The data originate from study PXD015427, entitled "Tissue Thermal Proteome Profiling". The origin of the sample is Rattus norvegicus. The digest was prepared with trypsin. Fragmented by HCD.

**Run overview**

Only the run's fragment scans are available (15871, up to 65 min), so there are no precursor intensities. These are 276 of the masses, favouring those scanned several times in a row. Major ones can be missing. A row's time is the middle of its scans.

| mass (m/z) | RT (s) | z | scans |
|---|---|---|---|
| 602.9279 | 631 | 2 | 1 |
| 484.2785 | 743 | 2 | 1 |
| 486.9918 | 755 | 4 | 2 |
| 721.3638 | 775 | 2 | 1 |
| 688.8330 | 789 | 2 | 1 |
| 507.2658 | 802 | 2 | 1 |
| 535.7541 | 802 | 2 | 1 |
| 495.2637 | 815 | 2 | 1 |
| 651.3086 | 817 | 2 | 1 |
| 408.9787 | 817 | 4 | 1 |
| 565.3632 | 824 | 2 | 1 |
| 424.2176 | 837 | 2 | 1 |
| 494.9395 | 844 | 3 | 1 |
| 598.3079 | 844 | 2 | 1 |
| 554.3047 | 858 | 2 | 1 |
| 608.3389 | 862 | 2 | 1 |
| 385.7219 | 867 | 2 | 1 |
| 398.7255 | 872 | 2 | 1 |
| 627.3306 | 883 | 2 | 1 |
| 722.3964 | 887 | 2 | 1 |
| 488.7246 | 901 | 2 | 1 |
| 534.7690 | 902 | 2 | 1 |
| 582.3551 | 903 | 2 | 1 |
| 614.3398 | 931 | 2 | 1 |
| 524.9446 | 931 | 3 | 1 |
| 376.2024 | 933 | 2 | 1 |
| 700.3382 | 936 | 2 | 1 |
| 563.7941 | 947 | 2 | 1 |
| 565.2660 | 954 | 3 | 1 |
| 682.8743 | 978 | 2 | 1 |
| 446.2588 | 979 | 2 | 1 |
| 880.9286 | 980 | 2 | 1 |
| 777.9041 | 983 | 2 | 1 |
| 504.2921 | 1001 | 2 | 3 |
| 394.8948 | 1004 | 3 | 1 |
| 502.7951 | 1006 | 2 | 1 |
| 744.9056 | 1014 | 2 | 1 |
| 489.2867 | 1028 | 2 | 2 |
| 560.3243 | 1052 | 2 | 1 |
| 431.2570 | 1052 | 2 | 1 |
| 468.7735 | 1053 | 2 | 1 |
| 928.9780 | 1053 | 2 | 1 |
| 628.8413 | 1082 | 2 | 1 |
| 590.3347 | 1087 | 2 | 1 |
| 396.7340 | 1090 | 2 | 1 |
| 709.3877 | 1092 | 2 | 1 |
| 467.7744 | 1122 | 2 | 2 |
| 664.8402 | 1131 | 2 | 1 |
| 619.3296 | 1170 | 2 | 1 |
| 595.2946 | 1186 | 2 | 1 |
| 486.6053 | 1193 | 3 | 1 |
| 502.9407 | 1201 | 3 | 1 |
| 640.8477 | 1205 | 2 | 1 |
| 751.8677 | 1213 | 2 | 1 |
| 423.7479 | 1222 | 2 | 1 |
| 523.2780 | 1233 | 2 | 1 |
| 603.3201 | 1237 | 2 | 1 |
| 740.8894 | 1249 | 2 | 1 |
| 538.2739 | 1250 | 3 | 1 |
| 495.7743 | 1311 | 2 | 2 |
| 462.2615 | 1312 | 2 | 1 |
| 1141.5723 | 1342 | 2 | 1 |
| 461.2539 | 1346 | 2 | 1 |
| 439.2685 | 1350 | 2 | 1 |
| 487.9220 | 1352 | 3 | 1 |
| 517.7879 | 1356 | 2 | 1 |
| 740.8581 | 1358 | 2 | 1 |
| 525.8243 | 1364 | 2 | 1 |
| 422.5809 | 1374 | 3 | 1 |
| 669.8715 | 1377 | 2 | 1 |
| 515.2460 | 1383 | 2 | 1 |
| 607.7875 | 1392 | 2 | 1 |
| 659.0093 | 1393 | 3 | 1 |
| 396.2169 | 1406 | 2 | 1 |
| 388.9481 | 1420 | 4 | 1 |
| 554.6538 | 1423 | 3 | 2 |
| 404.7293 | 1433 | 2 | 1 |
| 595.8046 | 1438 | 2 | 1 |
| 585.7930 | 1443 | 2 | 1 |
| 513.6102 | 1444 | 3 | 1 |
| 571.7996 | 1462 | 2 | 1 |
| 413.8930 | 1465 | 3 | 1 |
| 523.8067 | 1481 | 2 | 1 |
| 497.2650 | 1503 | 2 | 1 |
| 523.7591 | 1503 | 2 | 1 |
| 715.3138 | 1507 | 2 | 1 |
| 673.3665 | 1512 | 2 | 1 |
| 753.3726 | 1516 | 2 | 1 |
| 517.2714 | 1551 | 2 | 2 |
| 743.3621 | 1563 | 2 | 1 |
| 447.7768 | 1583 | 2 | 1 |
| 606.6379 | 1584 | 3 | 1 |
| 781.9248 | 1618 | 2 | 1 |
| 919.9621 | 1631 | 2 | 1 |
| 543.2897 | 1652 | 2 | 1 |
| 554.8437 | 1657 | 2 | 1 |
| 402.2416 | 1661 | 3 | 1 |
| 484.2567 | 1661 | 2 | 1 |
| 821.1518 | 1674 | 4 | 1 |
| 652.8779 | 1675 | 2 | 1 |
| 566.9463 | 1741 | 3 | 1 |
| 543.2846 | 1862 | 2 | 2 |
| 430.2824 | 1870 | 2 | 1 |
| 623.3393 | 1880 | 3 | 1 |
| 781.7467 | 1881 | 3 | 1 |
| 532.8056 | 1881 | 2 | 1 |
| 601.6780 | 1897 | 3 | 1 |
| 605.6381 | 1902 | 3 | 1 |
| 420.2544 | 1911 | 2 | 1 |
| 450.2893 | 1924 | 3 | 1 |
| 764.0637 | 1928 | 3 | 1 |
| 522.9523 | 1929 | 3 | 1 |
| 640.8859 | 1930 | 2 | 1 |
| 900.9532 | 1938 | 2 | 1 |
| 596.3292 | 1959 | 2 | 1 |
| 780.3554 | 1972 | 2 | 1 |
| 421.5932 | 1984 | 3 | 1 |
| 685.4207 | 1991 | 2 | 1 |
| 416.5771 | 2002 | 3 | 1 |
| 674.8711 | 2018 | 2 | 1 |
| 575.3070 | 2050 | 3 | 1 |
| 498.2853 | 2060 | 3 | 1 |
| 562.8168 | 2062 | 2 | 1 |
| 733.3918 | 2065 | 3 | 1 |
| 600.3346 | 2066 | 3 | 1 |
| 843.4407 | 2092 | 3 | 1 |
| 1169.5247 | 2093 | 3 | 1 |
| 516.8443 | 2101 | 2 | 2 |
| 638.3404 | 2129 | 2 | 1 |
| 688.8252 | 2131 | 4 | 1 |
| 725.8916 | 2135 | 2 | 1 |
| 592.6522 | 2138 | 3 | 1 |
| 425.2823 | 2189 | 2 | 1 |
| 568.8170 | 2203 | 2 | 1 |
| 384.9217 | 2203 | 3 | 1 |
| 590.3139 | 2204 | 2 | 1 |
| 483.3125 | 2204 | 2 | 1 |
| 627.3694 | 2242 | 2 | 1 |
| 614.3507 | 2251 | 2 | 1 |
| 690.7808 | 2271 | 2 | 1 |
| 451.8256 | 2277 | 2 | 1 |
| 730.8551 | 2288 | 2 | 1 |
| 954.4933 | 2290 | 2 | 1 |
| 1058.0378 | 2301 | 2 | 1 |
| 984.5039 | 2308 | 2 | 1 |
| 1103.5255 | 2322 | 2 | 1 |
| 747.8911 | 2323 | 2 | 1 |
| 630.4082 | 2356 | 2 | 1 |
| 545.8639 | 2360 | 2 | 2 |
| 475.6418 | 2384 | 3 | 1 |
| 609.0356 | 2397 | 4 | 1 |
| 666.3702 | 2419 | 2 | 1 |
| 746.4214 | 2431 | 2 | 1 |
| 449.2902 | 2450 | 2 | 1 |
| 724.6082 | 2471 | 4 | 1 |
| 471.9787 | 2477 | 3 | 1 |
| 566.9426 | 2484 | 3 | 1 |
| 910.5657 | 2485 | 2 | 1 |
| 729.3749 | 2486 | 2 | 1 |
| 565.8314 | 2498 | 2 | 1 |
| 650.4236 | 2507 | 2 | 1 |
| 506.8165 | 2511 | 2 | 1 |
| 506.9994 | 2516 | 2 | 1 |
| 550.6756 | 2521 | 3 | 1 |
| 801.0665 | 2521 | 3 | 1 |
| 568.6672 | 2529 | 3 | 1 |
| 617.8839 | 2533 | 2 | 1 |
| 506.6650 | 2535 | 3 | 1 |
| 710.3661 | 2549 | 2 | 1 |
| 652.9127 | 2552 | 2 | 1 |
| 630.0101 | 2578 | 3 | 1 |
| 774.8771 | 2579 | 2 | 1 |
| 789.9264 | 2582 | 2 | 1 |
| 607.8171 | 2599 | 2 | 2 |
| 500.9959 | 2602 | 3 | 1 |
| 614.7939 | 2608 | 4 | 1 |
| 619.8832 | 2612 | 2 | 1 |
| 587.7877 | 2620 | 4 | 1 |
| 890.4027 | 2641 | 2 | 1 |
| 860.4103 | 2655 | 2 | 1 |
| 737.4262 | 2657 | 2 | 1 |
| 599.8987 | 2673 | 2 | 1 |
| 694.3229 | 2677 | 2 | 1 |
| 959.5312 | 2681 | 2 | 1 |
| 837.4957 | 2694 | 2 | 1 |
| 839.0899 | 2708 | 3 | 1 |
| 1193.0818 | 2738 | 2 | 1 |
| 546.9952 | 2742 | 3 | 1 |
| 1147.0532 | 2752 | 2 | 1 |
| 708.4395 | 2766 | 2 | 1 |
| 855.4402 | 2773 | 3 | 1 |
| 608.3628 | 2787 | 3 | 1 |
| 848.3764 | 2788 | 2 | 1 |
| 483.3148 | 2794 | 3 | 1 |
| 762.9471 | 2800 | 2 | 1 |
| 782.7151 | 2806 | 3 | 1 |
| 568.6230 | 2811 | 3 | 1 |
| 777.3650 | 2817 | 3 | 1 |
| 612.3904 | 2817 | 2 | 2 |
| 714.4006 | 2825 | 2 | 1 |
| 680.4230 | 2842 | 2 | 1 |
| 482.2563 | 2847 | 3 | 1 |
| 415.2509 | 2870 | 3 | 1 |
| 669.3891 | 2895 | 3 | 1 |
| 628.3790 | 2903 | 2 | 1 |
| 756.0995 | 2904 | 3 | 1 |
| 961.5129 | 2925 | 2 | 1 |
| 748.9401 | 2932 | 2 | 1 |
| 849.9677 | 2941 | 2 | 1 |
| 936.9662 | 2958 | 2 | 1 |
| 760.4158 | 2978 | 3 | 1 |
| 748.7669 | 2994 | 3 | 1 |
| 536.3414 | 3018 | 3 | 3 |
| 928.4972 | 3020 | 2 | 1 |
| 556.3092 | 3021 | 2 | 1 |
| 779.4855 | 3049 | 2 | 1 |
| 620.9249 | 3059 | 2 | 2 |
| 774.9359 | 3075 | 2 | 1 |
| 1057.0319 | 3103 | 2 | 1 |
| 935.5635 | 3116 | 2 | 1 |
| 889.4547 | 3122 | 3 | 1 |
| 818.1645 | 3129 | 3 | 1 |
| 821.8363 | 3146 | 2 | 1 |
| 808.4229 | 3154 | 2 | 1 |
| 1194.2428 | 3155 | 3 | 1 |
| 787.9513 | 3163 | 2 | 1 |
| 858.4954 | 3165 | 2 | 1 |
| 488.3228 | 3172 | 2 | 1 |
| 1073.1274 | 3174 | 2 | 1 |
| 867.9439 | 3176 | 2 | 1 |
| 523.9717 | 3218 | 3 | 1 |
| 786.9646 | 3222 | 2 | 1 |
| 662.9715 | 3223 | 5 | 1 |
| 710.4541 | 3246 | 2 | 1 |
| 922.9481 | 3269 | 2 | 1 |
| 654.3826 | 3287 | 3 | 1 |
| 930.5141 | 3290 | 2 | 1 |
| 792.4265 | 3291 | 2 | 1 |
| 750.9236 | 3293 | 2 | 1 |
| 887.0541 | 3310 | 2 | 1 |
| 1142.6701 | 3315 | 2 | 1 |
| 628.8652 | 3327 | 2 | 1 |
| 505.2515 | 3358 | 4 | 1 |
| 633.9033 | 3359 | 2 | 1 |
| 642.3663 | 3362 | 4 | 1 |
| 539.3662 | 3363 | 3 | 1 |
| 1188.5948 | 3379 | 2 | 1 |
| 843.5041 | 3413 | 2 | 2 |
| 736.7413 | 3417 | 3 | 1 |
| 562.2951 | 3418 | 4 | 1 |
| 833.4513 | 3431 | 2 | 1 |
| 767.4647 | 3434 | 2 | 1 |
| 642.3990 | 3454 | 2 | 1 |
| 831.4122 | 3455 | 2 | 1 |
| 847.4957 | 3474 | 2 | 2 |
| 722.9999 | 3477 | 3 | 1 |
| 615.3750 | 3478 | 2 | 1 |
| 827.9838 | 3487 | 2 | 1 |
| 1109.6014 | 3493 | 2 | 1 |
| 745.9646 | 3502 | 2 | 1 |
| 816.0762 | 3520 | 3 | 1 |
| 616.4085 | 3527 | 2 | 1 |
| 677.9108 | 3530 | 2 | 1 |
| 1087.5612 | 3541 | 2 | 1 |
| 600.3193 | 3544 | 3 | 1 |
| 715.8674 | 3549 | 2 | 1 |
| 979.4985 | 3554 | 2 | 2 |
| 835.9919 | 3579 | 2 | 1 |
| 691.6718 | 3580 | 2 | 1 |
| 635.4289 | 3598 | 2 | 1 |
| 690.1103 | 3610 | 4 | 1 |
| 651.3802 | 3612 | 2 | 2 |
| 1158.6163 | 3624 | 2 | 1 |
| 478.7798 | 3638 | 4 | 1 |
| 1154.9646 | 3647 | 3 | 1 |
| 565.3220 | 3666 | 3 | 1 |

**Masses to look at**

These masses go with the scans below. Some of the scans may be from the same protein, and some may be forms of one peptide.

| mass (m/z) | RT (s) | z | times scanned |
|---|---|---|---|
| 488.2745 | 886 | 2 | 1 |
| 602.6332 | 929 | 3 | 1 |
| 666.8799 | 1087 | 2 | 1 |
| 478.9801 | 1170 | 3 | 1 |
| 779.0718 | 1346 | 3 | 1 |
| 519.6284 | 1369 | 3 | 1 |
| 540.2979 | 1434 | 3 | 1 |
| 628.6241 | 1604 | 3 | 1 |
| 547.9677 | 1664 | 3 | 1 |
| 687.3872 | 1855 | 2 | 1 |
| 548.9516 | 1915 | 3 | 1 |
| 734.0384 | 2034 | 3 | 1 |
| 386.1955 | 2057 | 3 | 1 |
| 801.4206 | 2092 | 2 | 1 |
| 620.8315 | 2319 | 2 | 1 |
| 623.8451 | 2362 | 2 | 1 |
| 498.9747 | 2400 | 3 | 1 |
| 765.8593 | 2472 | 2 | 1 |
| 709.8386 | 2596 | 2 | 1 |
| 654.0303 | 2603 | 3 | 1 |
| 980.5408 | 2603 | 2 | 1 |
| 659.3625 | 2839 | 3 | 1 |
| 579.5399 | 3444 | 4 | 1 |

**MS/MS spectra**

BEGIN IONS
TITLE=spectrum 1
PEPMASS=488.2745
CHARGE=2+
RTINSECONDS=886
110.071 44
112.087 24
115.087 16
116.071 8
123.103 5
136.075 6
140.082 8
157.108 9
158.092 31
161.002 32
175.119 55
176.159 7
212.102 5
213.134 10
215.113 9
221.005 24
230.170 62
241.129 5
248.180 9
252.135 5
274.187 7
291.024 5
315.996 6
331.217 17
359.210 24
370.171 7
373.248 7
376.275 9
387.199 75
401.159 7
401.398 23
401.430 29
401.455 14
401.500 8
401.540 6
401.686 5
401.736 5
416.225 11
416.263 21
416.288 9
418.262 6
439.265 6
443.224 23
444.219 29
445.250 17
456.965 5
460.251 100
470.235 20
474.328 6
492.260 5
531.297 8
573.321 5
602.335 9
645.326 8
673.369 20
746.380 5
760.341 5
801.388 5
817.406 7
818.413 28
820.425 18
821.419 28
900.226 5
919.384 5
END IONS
Candidates:
#1 [TMT6plex]-TAEAAAGR	highly likely, 95%
Source protein: Protein phosphatase 6, regulatory subunit 2 (Ppp6r2, A0A0G2JV49)
Assignments:
  112.087 imm(R-NH3)
  157.108 y1-H2O
  158.092 y1-NH3
  175.119 y1
  215.113 y2-NH3
  230.170 tag ion
  331.217 b1
  445.250 y5
  531.297 b3
  602.335 b4
  645.326 y7
  673.369 b5

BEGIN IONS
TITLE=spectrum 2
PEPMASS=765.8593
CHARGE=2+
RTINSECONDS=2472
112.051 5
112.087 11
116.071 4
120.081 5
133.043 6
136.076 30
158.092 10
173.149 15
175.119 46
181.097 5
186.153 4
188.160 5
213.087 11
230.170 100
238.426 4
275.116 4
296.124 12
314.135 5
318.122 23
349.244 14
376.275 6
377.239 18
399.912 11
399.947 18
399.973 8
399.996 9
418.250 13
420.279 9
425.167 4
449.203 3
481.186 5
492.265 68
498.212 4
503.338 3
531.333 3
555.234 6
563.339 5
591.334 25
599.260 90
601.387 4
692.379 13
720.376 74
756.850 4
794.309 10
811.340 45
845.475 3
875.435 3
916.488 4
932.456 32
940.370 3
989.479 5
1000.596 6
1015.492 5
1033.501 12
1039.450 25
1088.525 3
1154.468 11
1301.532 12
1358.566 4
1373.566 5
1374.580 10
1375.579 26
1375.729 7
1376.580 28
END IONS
Candidates:
#1 [TMT6plex]-FDVEPDTYC[Carbamidomethyl]R	almost certain, 99%
Source protein: Procollagen C-endopeptidase enhancer 1 (Pcolce, O08628)
Assignments:
  112.087 imm(R-NH3)
  120.081 imm(F)
  133.043 imm(C(cam))
  136.076 imm(Y)
  158.092 y1-NH3
  175.119 y1
  213.087 internal PD
  230.170 tag ion
  296.124 internal PDT-H2O
  314.135 internal PDT
  318.122 y2-NH3
  349.244 a1
  377.239 b1
  481.186 y3-NH3
  492.265 b2
  498.212 y3
  563.339 a3
  591.334 b3
  599.260 y4
  692.379 a4
  720.376 b4
  756.850 parent-H2O^2
  794.309 y6-NH3
  811.340 y6
  932.456 b6
  1015.492 b7-H2O
  1033.501 b7
  1039.450 y8
  1154.468 y9

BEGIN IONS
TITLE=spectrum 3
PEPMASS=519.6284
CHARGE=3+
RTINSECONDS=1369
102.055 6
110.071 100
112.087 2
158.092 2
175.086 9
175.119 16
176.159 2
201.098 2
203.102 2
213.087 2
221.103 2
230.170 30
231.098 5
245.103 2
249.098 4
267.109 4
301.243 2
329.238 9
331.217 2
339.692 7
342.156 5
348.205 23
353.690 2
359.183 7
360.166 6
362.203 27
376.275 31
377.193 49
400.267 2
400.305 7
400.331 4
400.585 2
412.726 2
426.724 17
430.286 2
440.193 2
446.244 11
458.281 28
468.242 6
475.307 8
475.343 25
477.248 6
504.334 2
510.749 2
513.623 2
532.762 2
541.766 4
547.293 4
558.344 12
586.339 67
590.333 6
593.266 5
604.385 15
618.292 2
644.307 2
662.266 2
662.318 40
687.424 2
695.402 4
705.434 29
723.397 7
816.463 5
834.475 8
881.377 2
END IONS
Candidates:
#1 [TMT6plex]-VEQHETEVK[TMT6plex]	almost certain, 99%
Source protein: Coiled-coil domain-containing protein 102A (Ccdc102a, D3ZSR7)
Assignments:
  102.055 imm(E)
  110.071 imm(H)
  203.102 internal ET-CO
  213.087 internal ET-H2O
  230.170 tag ion
  231.098 internal ET
  249.098 internal HE-H2O
  267.109 internal HE
  301.243 a1
  329.238 b1
  353.690 b4-NH3^2
  362.203 b4^2
  376.275 y1
  426.724 b5^2
  430.286 a2
  458.281 b2
  468.242 b6-H2O^2
  475.343 y2
  477.248 b6^2
  513.623 parent-H2O^3
  532.762 b7-H2O^2
  541.766 b7^2
  558.344 a3
  586.339 b3
  604.385 y3
  687.424 y4-H2O
  695.402 a4
  705.434 y4
  723.397 b4
  816.463 y5-H2O
  834.475 y5

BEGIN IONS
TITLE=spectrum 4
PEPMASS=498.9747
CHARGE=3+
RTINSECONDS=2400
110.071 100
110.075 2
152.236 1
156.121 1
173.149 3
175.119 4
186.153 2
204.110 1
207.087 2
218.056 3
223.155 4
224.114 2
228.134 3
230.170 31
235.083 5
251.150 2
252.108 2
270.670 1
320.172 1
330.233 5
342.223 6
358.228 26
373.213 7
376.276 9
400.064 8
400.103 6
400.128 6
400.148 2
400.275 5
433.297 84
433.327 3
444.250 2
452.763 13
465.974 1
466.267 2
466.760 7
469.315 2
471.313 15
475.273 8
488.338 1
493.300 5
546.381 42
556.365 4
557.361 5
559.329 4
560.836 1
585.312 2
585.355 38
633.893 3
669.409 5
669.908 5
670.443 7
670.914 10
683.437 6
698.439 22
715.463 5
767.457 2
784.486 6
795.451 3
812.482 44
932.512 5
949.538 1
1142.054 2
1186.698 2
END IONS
Candidates:
#1 [TMT6plex]-QINLNHLGK[TMT6plex]	almost certain, 99%
Source protein: PrdX deacylase domain-containing protein 1 (Prorsd1, A0ABZ3NNM8)
Assignments:
  110.071 imm(H)
  223.155 internal HL-CO
  224.114 internal NH-CO
  228.134 internal IN
  230.170 tag ion
  251.150 internal HL
  252.108 internal NH
  330.233 a1
  342.223 y4^2
  358.228 b1
  376.276 y1
  433.297 y2
  466.267 b6-H2O^2
  466.760 b6-NH3^2
  471.313 b2
  475.273 b6^2
  493.300 parent-NH3^3
  546.381 y3
  557.361 a3
  560.836 y8-NH3^2
  585.355 b3
  670.443 a4
  683.437 y4
  698.439 b4
  784.486 a5
  795.451 b5-NH3
  812.482 b5
  932.512 b6-NH3
  949.538 b6

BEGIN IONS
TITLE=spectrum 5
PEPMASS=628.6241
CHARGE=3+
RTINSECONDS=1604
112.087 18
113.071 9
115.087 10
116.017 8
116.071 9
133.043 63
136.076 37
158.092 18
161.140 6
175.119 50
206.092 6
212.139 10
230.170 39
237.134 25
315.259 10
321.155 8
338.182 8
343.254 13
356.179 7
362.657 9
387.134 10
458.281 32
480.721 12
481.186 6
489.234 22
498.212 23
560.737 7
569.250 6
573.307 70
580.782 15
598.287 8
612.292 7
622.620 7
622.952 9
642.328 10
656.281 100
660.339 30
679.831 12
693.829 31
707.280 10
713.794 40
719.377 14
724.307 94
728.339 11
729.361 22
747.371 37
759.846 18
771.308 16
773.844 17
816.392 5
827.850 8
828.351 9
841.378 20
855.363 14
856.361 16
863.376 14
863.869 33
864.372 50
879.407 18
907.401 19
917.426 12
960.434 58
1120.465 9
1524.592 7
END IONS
Candidates:
#1 [TMT6plex]-LDDSSC[Carbamidomethyl]PRPEC[Carbamidomethyl]YR	almost certain, 99%
Source protein: Eukaryotic translation initiation factor 2 subunit 3, Y-linked (Eif2s3y, C9WPN6)
Assignments:
  112.087 imm(R-NH3)
  133.043 imm(C(cam))
  136.076 imm(Y)
  158.092 y1-NH3
  175.119 y1
  230.170 tag ion
  315.259 a1
  321.155 y2-NH3
  338.182 y2
  343.254 b1
  362.657 y5^2
  387.134 internal PEC[Carbamidomethyl]
  458.281 b2
  480.721 y7-NH3^2
  481.186 y3-NH3
  489.234 y7^2
  498.212 y3
  560.737 y8-NH3^2
  569.250 y8^2
  573.307 b3
  580.782 b8^2
  622.620 parent-H2O^3
  622.952 parent-NH3^3
  642.328 b4-H2O
  656.281 y10^2
  660.339 b4
  693.829 b10^2
  707.280 y5-NH3
  713.794 y11^2
  719.377 a5
  724.307 y5
  729.361 b5-H2O
  747.371 b5
  771.308 y12^2
  773.844 b11^2
  863.376 y6-NH3
  879.407 a6
  907.401 b6
  960.434 y7-NH3
  1120.465 y8-NH3
  1524.592 y12-NH3

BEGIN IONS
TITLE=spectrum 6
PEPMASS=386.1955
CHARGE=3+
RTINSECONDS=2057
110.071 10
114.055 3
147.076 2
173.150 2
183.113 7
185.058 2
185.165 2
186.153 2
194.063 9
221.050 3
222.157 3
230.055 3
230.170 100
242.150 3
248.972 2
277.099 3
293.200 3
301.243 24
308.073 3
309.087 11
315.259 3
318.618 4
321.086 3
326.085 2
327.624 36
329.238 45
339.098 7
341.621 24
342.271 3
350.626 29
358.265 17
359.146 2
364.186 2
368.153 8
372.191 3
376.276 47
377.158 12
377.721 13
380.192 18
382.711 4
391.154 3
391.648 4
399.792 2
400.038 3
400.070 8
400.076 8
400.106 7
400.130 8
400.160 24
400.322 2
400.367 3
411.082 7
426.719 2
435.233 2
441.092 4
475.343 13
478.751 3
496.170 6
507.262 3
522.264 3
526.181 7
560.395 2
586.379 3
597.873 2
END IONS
Candidates: no confident match

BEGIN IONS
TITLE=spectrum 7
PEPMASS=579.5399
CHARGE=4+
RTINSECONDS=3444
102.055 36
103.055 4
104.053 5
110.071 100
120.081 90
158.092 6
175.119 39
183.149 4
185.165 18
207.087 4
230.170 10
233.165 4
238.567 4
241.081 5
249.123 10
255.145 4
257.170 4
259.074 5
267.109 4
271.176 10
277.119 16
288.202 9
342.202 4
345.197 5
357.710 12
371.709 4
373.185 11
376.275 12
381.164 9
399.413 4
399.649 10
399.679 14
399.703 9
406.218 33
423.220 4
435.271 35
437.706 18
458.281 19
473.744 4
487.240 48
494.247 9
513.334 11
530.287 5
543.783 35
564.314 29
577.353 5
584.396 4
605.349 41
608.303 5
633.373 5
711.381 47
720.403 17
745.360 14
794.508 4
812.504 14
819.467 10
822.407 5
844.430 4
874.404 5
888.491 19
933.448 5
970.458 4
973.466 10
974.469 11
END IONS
Candidates:
#1 VLHEEHVELLM[Oxidation]EEFEFLR	almost certain, 99%
Source protein: Biliverdin reductase A (Blvra, P46844)
Assignments:
  102.055 imm(E)
  104.053 imm(M)
  110.071 imm(H)
  120.081 imm(F)
  158.092 y1-NH3
  175.119 y1
  185.165 a2
  249.123 b6^3
  267.109 internal HE
  271.176 y2-NH3
  277.119 internal EF
  288.202 y2
  342.202 internal VEL
  373.185 b6^2
  435.271 y3
  487.240 b8^2
  543.783 b9^2
  564.314 y4
  608.303 b5
  711.381 y5
  745.360 b6
  822.407 y6-H2O
  844.430 b7
  973.466 b8
  974.469 y15-H2O^2

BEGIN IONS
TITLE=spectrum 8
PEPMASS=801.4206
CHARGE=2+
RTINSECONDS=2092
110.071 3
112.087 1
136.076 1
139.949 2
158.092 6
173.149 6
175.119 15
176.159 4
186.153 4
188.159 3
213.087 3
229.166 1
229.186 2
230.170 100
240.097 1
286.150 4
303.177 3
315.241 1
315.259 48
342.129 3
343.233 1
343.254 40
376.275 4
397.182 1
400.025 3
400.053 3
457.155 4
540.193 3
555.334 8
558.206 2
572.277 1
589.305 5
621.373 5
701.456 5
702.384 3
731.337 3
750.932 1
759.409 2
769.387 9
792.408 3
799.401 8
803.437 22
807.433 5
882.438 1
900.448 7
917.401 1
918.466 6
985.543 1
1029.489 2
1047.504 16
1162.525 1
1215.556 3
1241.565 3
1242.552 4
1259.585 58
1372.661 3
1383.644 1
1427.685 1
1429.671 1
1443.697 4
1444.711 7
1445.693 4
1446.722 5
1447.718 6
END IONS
Candidates:
#1 [TMT6plex]-IPDEDTIGTQQR	almost certain, 99%
Source protein: R3H domain containing 1 (R3hdm1, A0A8I5ZLR3)
Assignments:
  112.087 imm(R-NH3)
  158.092 y1-NH3
  175.119 y1
  213.087 internal PD
  230.170 tag ion
  286.150 y2-NH3
  303.177 y2
  315.259 a1
  342.129 internal PDE
  343.254 b1
  457.155 internal PDED
  555.334 b3
  558.206 internal PDEDT
  572.277 y5-NH3
  589.305 y5
  702.384 y6
  792.408 parent-H2O^2
  799.401 b5
  803.437 y7
  882.438 b6-H2O
  900.448 b6
  918.466 y8
  1029.489 y9-H2O
  1047.504 y9
  1162.525 y10
  1241.565 y11-H2O
  1242.552 y11-NH3
  1259.585 y11

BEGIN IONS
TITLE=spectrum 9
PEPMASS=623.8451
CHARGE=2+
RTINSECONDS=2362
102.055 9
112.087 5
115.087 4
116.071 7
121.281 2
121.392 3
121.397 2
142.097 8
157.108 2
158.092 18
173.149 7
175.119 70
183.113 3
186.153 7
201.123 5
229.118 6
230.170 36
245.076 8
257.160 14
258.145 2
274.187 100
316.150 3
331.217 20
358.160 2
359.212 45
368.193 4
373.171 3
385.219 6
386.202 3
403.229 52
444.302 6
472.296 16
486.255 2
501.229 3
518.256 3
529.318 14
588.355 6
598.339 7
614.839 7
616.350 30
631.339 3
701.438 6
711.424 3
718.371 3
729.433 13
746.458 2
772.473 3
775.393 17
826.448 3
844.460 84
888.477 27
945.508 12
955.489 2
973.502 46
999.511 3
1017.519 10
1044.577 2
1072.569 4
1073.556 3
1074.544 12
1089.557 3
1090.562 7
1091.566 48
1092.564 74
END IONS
Candidates:
#1 [TMT6plex]-ELGSLDEVR	almost certain, 99%
Source protein: Biliverdin reductase A (Blvra, P46844)
Assignments:
  102.055 imm(E)
  112.087 imm(R-NH3)
  157.108 y1-H2O
  158.092 y1-NH3
  175.119 y1
  183.113 internal SL-H2O
  201.123 internal SL
  229.118 internal LD
  230.170 tag ion
  245.076 internal DE
  257.160 y2-NH3
  258.145 internal LGS
  274.187 y2
  316.150 internal SLD
  331.217 a1
  358.160 internal LDE
  359.212 b1
  373.171 internal GSLD
  385.219 y3-H2O
  386.202 y3-NH3
  403.229 y3
  444.302 a2
  472.296 b2
  501.229 y4-NH3
  518.256 y4
  529.318 b3
  588.355 a4
  598.339 b4-H2O
  614.839 parent-H2O^2
  616.350 b4
  631.339 y5
  701.438 a5
  711.424 b5-H2O
  718.371 y6
  729.433 b5
  775.393 y7
  826.448 b6-H2O
  844.460 b6
  888.477 y8
  945.508 a7
  955.489 b7-H2O
  973.502 b7
  1044.577 a8
  1072.569 b8

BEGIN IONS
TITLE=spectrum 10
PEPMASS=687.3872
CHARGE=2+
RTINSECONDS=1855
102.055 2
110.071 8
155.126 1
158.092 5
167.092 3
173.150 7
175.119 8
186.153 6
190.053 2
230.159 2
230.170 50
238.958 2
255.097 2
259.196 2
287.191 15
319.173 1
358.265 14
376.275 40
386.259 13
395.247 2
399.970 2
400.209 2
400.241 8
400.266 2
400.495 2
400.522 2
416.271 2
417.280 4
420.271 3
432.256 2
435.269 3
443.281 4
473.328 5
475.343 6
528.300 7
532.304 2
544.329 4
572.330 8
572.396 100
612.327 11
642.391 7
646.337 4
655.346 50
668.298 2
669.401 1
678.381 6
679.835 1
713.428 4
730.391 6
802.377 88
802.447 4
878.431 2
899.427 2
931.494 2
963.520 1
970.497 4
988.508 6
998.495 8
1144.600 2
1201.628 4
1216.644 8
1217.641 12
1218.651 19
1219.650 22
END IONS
Candidates:
#1 [TMT6plex]-GVGEDDPVK[TMT6plex]	almost certain, 99%
Source protein: Inhibitor of Bruton tyrosine kinase (Ibtk, A0A8I5ZUJ7)
Assignments:
  102.055 imm(E)
  230.170 tag ion
  259.196 a1
  287.191 b1
  358.265 a2
  376.275 y1
  386.259 b2
  443.281 b3
  475.343 y2
  572.396 y3
  678.381 parent-H2O^2
  802.377 b6
  802.447 y5
  899.427 b7
  931.494 y6
  970.497 y7-H2O
  988.508 y7
  998.495 b8

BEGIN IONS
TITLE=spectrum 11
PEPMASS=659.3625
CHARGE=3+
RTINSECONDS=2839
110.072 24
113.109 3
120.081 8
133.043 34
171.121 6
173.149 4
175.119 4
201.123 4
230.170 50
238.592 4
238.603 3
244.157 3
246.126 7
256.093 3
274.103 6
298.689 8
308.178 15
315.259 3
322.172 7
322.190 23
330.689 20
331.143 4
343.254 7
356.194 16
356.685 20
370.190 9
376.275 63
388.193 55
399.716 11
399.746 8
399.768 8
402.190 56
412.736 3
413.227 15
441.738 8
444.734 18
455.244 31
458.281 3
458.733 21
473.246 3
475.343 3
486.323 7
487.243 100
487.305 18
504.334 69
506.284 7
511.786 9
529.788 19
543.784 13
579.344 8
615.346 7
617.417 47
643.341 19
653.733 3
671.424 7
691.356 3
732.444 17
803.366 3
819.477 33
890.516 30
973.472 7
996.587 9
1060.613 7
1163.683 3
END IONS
Candidates:
#1 [TMT6plex]-IM[Dioxidation]HC[Carbamidomethyl]LGLASDIQK[TMT6plex]	highly likely, 90%
Source protein: Biliverdin reductase A (Blvra, P46844)
Assignments:
  110.072 imm(H)
  133.043 imm(C(cam))
  230.170 tag ion
  244.157 y2-NH3^2
  256.093 internal ASD-H2O
  274.103 internal ASD
  315.259 a1
  322.172 b3^2
  331.143 internal C[Carbamidomethyl]LG
  343.254 b1
  376.275 y1
  402.190 b4^2
  458.733 b5^2
  486.323 y2-H2O
  487.243 b6^2
  487.305 y2-NH3
  504.334 y2
  506.284 b2
  543.784 b7^2
  615.346 a3
  617.417 y3
  643.341 b3
  732.444 y4
  803.366 b4
  819.477 y5
  890.516 y6
  973.472 b6
  1060.613 y8

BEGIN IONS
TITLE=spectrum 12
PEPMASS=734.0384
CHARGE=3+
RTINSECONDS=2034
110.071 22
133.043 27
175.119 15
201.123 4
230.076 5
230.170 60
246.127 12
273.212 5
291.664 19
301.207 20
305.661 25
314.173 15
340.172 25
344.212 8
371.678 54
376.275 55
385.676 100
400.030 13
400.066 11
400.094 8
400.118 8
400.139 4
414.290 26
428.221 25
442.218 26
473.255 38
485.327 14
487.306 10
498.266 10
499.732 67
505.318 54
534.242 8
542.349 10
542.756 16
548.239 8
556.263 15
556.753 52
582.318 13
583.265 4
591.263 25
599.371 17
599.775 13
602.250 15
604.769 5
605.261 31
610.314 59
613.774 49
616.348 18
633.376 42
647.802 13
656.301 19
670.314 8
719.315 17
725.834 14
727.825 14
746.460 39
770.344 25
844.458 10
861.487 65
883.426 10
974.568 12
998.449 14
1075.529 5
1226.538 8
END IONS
Candidates:
#1 [TMT6plex]-NEHC[Carbamidomethyl]IDNNIDLQEK[TMT6plex]	almost certain, 99%
Source protein: R3H domain containing 1 (R3hdm1, A0A8I5ZLR3)
Assignments:
  110.071 imm(H)
  133.043 imm(C(cam))
  230.076 internal DN
  230.170 tag ion
  305.661 b3^2
  344.212 b1
  376.275 y1
  385.676 b4^2
  442.218 b5^2
  473.255 b2
  487.306 y2-H2O
  499.732 b6^2
  505.318 y2
  548.239 b7-NH3^2
  556.753 b7^2
  582.318 a3
  604.769 b8-H2O^2
  605.261 b8-NH3^2
  610.314 b3
  613.774 b8^2
  616.348 y3-NH3
  633.376 y3
  670.314 b9^2
  719.315 b10-NH3^2
  727.825 b10^2
  746.460 y4
  770.344 b4
  844.458 y5-NH3
  861.487 y5
  883.426 b5
  974.568 y6
  998.449 b6
  1226.538 b8

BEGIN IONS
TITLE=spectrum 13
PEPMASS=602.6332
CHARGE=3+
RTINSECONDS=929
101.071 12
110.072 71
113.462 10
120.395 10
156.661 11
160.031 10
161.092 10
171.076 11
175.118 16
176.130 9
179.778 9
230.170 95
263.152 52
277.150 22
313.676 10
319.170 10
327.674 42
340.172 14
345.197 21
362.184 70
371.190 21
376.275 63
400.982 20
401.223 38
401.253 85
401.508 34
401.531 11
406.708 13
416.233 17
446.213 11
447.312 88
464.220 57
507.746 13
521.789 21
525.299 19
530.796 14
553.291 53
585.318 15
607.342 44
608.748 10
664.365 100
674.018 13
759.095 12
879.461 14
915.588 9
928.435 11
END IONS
Candidates:
#1 [TMT6plex]-DAHTSADSQGC[Carbamidomethyl]AK[TMT6plex]	almost certain, 99%
Source protein: Shroom family member 3 (Shroom3, A0ABK0LXV9)
Assignments:
  101.071 imm(Q)
  110.072 imm(H)
  230.170 tag ion
  277.150 b3^2
  327.674 b4^2
  345.197 b1
  362.184 b5-H2O^2
  371.190 b5^2
  376.275 y1
  406.708 b6^2
  416.233 b2
  447.312 y2
  464.220 b7^2
  525.299 a3
  553.291 b3
  607.342 y3
  664.365 y4
  879.461 y6

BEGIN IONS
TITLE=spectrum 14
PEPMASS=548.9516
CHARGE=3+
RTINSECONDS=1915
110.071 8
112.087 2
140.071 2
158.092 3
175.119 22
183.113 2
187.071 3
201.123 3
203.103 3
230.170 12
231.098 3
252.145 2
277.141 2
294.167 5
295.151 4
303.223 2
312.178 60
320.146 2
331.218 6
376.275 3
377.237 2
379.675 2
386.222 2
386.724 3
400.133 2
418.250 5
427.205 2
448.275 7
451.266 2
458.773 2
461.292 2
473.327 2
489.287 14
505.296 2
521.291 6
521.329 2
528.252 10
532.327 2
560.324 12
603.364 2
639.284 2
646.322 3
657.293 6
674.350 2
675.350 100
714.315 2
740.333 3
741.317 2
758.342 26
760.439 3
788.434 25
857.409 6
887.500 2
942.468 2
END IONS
Candidates:
#1 [TMT6plex]-TSAADLVTETDHR	almost certain, 99%
Source protein: Inositol monophosphatase 2 (Impa2, Q8CIN7)
Assignments:
  110.071 imm(H)
  112.087 imm(R-NH3)
  158.092 y1-NH3
  175.119 y1
  183.113 internal VT-H2O
  187.071 internal AD
  201.123 internal VT
  203.103 internal TE-CO
  230.170 tag ion
  231.098 internal TE
  294.167 y2-H2O
  295.151 y2-NH3
  303.223 a1
  312.178 y2
  320.146 y5-H2O^2
  331.218 b1
  379.675 y6^2
  418.250 b2
  427.205 y3
  461.292 a3
  489.287 b3
  528.252 y4
  532.327 a4
  560.324 b4
  639.284 y5-H2O
  657.293 y5
  675.350 b5
  740.333 y6-H2O
  741.317 y6-NH3
  758.342 y6
  760.439 a6
  788.434 b6
  857.409 y7
  887.500 b7

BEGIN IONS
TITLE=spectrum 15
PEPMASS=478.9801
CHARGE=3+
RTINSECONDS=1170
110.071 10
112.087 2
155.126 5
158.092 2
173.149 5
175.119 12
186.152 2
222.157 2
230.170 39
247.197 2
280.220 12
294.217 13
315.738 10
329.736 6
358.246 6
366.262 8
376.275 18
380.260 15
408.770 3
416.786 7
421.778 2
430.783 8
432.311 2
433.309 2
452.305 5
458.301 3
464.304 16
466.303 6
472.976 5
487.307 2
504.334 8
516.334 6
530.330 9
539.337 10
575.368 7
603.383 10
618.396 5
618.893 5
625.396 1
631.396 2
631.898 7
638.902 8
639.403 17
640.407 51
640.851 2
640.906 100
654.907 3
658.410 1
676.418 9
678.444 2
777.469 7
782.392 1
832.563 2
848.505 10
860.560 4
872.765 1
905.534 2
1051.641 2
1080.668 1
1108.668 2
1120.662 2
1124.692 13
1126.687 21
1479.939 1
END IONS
Candidates:
#1 [TMT6plex]-K[TMT6plex]ATTAQK[TMT6plex]	almost certain, 99%
Source protein: Tyrosine-protein phosphatase non-receptor type 2 (Ptpn2, P35233)
Assignments:
  230.170 tag ion
  294.217 b1^2
  329.736 b2^2
  376.275 y1
  380.260 b3^2
  421.778 b4-H2O^2
  430.783 b4^2
  466.303 b5^2
  472.976 parent-H2O^3
  487.307 y2-NH3
  504.334 y2
  530.330 b6^2
  575.368 y3
  658.410 y4-H2O
  676.418 y4
  777.469 y5
  832.563 a4
  848.505 y6
  860.560 b4

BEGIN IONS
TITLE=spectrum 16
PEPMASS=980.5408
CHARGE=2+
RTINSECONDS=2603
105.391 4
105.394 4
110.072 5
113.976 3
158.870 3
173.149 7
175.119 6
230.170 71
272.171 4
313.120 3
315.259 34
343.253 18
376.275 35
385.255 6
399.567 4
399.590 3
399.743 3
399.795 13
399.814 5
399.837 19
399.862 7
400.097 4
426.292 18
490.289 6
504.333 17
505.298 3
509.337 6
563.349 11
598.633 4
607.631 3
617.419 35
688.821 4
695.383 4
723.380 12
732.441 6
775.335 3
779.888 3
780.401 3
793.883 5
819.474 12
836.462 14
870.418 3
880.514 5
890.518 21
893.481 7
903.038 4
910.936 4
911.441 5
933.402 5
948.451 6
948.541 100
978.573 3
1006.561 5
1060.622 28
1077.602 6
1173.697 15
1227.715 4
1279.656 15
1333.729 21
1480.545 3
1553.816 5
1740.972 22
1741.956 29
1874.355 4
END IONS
Against scan 11, this peptide measures about 16.00 Da lighter. Recurring here: that scan's b1, y1, y2, y3, y4, y5, y6 and y8. Moved by the same mass: that scan's b2 to 490.289.
Candidates:
#1 [TMT6plex]-IM[Oxidation]HC[Carbamidomethyl]LGLASDIQK[TMT6plex]	almost certain, 99%
Source protein: Biliverdin reductase A (Blvra, P46844)
Assignments:
  110.072 imm(H)
  230.170 tag ion
  315.259 a1
  343.253 b1
  376.275 y1
  426.292 b2-CH4SO
  490.289 b2
  504.333 y2
  563.349 b3-CH4SO
  617.419 y3
  723.380 b4-CH4SO
  732.441 y4
  819.474 y5
  836.462 b5-CH4SO
  890.518 y6
  893.481 b6-CH4SO
  948.541 parent-CH4SO^2
  1060.622 y8
  1077.602 b8-CH4SO
  1173.697 y9
  1279.656 b10-CH4SO
  1333.729 y10

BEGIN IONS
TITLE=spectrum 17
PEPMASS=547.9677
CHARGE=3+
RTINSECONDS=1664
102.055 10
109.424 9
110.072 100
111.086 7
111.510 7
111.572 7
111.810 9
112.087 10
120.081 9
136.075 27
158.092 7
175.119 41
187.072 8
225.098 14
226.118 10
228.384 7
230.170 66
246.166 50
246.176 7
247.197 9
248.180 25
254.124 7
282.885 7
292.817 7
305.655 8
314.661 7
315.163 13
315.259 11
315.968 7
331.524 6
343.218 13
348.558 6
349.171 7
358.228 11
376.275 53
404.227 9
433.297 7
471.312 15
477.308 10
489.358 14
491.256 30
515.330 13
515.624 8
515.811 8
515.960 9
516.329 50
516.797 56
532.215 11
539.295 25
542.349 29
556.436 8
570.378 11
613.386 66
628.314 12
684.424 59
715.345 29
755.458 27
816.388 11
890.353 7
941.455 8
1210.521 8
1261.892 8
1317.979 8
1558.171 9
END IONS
Candidates:
#1 [TMT6plex]-LAGAAAAATSHSAASR	almost certain, 99%
Source protein: Similar to Pleckstrin homology domain-containing protein family A member 1 (Tandem PH domain containing protein-1) (Predicted), isoform CRA_a (Plekha1, A6IA45)
Assignments:
  110.072 imm(H)
  112.087 imm(R-NH3)
  158.092 y1-NH3
  175.119 y1
  225.098 internal SH
  230.170 tag ion
  305.655 y6-H2O^2
  314.661 y6^2
  315.163 internal AAAT
  315.259 a1
  349.171 y7-H2O^2
  404.227 y4
  471.312 b3
  491.256 y5
  542.349 b4
  613.386 b5
  628.314 y6
  684.424 b6
  715.345 y7
  755.458 b7
  816.388 y8

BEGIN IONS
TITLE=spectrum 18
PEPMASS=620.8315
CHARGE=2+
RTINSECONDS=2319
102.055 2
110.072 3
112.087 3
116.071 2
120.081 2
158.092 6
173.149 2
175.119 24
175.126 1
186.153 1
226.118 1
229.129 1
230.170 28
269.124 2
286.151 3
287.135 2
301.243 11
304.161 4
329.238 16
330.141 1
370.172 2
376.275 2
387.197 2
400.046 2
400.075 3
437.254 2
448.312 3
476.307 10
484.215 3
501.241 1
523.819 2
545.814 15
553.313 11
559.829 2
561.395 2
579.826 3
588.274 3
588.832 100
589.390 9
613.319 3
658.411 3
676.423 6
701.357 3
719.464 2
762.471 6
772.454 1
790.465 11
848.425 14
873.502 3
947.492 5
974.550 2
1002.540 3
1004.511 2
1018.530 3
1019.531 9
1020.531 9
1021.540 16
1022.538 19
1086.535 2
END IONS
Candidates:
#1 [TMT6plex]-VFLSNM[Oxidation]ER	almost certain, 99%
Source protein: Inositol monophosphatase 2 (Impa2, Q8CIN7)
Assignments:
  102.055 imm(E)
  112.087 imm(R-NH3)
  120.081 imm(F)
  158.092 y1-NH3
  175.119 y1
  230.170 tag ion
  286.151 y2-H2O
  287.135 y2-NH3
  301.243 a1
  304.161 y2
  329.238 b1
  387.197 y3-CH4SO
  448.312 a2
  476.307 b2
  501.241 y4-CH4SO
  561.395 a3
  588.274 y5-CH4SO
  588.832 parent-CH4SO^2
  589.390 b3
  658.411 b4-H2O
  676.423 b4
  701.357 y6-CH4SO
  762.471 a5
  772.454 b5-H2O
  790.465 b5
  848.425 y7-CH4SO
  873.502 b6-CH4SO
  1002.540 b7-CH4SO

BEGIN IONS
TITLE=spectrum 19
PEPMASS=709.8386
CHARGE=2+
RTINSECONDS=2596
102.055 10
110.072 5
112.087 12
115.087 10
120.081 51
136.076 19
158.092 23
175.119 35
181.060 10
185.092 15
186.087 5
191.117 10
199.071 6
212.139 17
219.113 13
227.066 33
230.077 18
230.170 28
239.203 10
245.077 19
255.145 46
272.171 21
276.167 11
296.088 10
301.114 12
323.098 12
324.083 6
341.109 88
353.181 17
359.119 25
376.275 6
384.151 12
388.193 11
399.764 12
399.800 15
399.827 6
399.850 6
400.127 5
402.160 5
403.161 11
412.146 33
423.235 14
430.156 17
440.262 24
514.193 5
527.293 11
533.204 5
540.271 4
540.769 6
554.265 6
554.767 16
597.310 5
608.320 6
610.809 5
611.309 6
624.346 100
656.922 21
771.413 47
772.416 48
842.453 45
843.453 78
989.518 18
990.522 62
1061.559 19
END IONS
Candidates:
#1 EDNAFAFPSPAPR	almost certain, 99%
Source protein: Colony stimulating factor 2 receptor subunit alpha (Csf2ra, A0A0G2KAL6)
Assignments:
  102.055 a1
  112.087 imm(R-NH3)
  120.081 imm(F)
  158.092 y1-NH3
  175.119 y1
  185.092 internal PS
  186.087 internal NA
  191.117 internal AF-CO
  219.113 internal AF
  227.066 b2-H2O
  230.077 internal DN
  245.077 b2
  255.145 y2-NH3
  272.171 y2
  301.114 internal DNA
  341.109 b3-H2O
  353.181 internal PSPA
  359.119 b3
  402.160 a4
  412.146 b4-H2O
  423.235 y4-NH3
  430.156 b4
  440.262 y4
  527.293 y5
  624.346 y6
  771.413 y7
  842.453 y8
  989.518 y9

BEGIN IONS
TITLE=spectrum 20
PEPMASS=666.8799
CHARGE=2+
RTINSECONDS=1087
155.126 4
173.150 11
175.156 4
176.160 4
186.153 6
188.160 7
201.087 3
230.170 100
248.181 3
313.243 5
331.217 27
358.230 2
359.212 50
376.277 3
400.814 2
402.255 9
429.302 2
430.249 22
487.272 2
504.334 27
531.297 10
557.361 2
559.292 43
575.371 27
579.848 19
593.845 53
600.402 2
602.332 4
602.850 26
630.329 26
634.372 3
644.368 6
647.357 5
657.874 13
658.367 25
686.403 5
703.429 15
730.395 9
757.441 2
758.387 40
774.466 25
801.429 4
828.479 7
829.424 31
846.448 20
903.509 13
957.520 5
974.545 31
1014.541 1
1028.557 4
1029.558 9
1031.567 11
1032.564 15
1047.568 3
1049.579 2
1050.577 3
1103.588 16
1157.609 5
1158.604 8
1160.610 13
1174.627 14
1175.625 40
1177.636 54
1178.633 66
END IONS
Candidates:
#1 [TMT6plex]-EAEAQAK[TMT6plex]Q	almost certain, 99%
Source protein: SH3 domain-binding glutamic acid-rich-like protein 1 (Sh3bgrl, A0A8I6GHH3)
Assignments:
  201.087 internal AE
  230.170 tag ion
  331.217 a1
  359.212 b1
  402.255 a2
  429.302 internal AK[TMT6plex]
  430.249 b2
  504.334 y2
  531.297 a3
  557.361 y3-H2O
  559.292 b3
  575.371 y3
  593.845 b7^2
  602.332 a4
  630.329 b4
  657.874 parent-H2O^2
  658.367 parent-NH3^2
  686.403 y4-NH3
  703.429 y4
  730.395 a5
  757.441 y5-NH3
  758.387 b5
  774.466 y5
  801.429 a6
  829.424 b6
  903.509 y6
  957.520 y7-NH3
  974.545 y7

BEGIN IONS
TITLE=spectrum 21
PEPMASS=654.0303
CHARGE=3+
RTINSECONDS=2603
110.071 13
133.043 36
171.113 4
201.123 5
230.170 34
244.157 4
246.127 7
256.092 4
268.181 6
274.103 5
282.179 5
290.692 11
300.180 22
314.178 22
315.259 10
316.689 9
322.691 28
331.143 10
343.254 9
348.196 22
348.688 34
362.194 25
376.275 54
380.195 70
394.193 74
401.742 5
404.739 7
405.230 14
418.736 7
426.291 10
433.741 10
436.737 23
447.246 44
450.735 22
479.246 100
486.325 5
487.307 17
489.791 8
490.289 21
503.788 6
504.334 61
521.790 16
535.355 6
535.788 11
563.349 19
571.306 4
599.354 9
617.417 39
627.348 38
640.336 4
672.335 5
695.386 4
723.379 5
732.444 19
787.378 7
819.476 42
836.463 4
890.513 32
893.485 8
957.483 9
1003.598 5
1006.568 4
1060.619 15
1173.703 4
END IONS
Same neutral mass as scan 16, at another charge and at about the same time. The peaks in common include scan 16's y1, y2, y3, y4, y5, y6, y8 and y9.
Candidates:
#1 [TMT6plex]-IM[Oxidation]HC[Carbamidomethyl]LGLASDIQK[TMT6plex]	almost certain, 99%
Source protein: Biliverdin reductase A (Blvra, P46844)
Assignments:
  110.071 imm(H)
  133.043 imm(C(cam))
  171.113 internal LG
  230.170 tag ion
  244.157 y2-NH3^2
  256.092 internal ASD-H2O
  274.103 internal ASD
  314.178 b3^2
  315.259 a1
  331.143 internal C[Carbamidomethyl]LG
  343.254 b1
  376.275 y1
  394.193 b4^2
  426.291 b2-CH4SO
  450.735 b5^2
  479.246 b6^2
  486.325 y2-H2O
  487.307 y2-NH3
  490.289 b2
  504.334 y2
  535.788 b7^2
  563.349 b3-CH4SO
  571.306 b8^2
  599.354 a3
  617.417 y3
  627.348 b3
  672.335 b10^2
  723.379 b4-CH4SO
  732.444 y4
  787.378 b4
  819.476 y5
  836.463 b5-CH4SO
  890.513 y6
  893.485 b6-CH4SO
  957.483 b6
  1003.598 y7
  1006.568 b7-CH4SO
  1060.619 y8
  1173.703 y9

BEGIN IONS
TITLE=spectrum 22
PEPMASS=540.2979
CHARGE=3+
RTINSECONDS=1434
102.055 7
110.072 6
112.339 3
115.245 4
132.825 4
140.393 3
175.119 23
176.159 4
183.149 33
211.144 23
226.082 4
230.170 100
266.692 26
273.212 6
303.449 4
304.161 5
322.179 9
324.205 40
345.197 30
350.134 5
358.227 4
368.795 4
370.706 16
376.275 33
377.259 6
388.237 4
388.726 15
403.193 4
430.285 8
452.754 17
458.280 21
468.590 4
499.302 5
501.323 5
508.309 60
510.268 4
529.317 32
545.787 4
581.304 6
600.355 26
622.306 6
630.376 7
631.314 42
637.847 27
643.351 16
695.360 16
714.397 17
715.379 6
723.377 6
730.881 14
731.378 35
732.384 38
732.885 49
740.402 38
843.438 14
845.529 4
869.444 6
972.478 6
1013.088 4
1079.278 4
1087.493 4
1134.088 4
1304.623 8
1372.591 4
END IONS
Candidates:
#1 [TMT6plex]-DIAANEEN[Deamidated]RK[TMT6plex]	almost certain, 99%
Source protein: SH3 domain-binding glutamic acid-rich-like protein 1 (Sh3bgrl, A0A8I6GHH3)
Assignments:
  102.055 imm(E)
  230.170 tag ion
  266.692 y2^2
  324.205 y3^2
  345.197 b1
  376.275 y1
  388.726 y4^2
  430.285 a2
  458.280 b2
  501.323 a3
  510.268 y6^2
  529.317 b3
  545.787 y7^2
  581.304 y8^2
  600.355 b4
  622.306 b9^2
  630.376 y3-NH3
  637.847 y9^2
  714.397 b5
  843.438 b6
  972.478 b7

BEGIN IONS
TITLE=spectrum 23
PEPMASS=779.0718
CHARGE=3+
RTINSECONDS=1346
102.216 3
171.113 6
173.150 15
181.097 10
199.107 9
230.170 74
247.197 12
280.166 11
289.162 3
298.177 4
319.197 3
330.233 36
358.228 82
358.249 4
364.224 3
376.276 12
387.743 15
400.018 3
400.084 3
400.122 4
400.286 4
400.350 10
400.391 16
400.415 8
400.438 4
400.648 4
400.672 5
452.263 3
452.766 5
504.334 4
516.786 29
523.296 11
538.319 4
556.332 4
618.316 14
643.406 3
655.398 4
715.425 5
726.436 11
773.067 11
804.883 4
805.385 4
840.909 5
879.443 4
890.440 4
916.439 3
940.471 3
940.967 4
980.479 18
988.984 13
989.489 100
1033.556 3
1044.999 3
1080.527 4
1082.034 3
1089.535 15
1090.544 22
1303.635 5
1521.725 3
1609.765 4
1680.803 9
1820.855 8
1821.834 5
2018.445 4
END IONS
Candidates:
#1 [TMT6plex]-QPTVASSAESDEENRQK[TMT6plex] at M+1	almost certain, 99%
Source protein: DNA-binding protein SATB (Satb1, A0A0G2JYZ8)
Assignments:
  230.170 tag ion
  280.166 internal PTV-H2O
  298.177 internal PTV
  330.233 a1
  358.228 b1
  376.276 y1
  387.743 y4^2
  452.263 y5^2
  452.766 y5^2+i
  504.334 y2
  516.786 y6^2
  538.319 b3-H2O
  556.332 b3
  643.406 y3-NH3
  655.398 b4
  726.436 b5
  773.067 parent-NH3^3
  804.883 y12^2
  805.385 y12^2+i
  940.471 y15^2
  940.967 y15^2+i
  980.479 y16-NH3^2
  988.984 y16^2
  989.489 y16^2+i
  1521.725 y11

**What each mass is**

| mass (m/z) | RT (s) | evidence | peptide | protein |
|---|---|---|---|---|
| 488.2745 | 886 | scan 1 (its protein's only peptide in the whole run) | [TMT6plex]-TAEAAAGR | Ppp6r2 (rests on one peptide) |
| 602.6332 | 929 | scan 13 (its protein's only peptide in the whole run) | [TMT6plex]-DAHTSADSQGC[Carbamidomethyl]AK[TMT6plex] | Shroom3 (rests on one peptide) |
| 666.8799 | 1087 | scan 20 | [TMT6plex]-EAEAQAK[TMT6plex]Q | Sh3bgrl |
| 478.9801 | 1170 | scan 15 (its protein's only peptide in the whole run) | [TMT6plex]-K[TMT6plex]ATTAQK[TMT6plex] | Ptpn2 (rests on one peptide) |
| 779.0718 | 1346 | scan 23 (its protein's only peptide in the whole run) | [TMT6plex]-QPTVASSAESDEENRQK[TMT6plex] at M+1 | Satb1 (rests on one peptide) |
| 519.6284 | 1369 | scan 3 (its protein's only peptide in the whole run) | [TMT6plex]-VEQHETEVK[TMT6plex] | Ccdc102a (rests on one peptide) |
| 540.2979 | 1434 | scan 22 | [TMT6plex]-DIAANEEN[Deamidated]RK[TMT6plex] | Sh3bgrl |
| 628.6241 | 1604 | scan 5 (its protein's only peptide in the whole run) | [TMT6plex]-LDDSSC[Carbamidomethyl]PRPEC[Carbamidomethyl]YR | Eif2s3y (rests on one peptide) |
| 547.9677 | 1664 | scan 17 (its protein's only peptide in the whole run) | [TMT6plex]-LAGAAAAATSHSAASR | Plekha1 (rests on one peptide) |
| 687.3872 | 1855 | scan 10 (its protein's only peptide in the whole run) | [TMT6plex]-GVGEDDPVK[TMT6plex] | Ibtk (rests on one peptide) |
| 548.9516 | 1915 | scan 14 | [TMT6plex]-TSAADLVTETDHR | Impa2 |
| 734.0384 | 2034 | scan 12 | [TMT6plex]-NEHC[Carbamidomethyl]IDNNIDLQEK[TMT6plex] | R3hdm1 |
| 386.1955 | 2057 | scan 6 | unassigned | - |
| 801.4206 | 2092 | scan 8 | [TMT6plex]-IPDEDTIGTQQR | R3hdm1 |
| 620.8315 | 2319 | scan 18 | [TMT6plex]-VFLSNM[Oxidation]ER | Impa2 |
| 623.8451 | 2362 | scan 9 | [TMT6plex]-ELGSLDEVR | Blvra |
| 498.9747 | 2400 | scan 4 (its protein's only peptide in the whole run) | [TMT6plex]-QINLNHLGK[TMT6plex] | Prorsd1 (rests on one peptide) |
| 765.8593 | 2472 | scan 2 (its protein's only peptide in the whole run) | [TMT6plex]-FDVEPDTYC[Carbamidomethyl]R | Pcolce (rests on one peptide) |
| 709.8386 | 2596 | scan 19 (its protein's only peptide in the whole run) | EDNAFAFPSPAPR | Csf2ra (rests on one peptide) |
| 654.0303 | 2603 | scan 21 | [TMT6plex]-IM[Oxidation]HC[Carbamidomethyl]LGLASDIQK[TMT6plex] | Blvra |
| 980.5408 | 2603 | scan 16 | [TMT6plex]-IM[Oxidation]HC[Carbamidomethyl]LGLASDIQK[TMT6plex] | Blvra |
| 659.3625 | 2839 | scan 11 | [TMT6plex]-IM[Dioxidation]HC[Carbamidomethyl]LGLASDIQK[TMT6plex] | Blvra |
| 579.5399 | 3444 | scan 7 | VLHEEHVELLM[Oxidation]EEFEFLR | Blvra |

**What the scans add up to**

- Scans 7, 9, 11, 16 and 21: 3 peptides of Biliverdin reductase A (Blvra, P46844). These scans cover residues 46-54, 119-136 and 277-289 of its 295 residues.
- Scans 8 and 12: 2 peptides of R3H domain containing 1 (R3hdm1, A0A8I5ZLR3). These scans cover residues 46-59 and 271-282 of its 1089 residues.
- Scans 14 and 18: 2 peptides of Inositol monophosphatase 2 (Impa2, Q8CIN7). These scans cover residues 50-62 and 187-194 of its 290 residues.
- Scans 20 and 22: 2 peptides of SH3 domain-binding glutamic acid-rich-like protein 1 (Sh3bgrl, A0A8I6GHH3). These scans cover residues 164-173 and 231-238 of its 240 residues.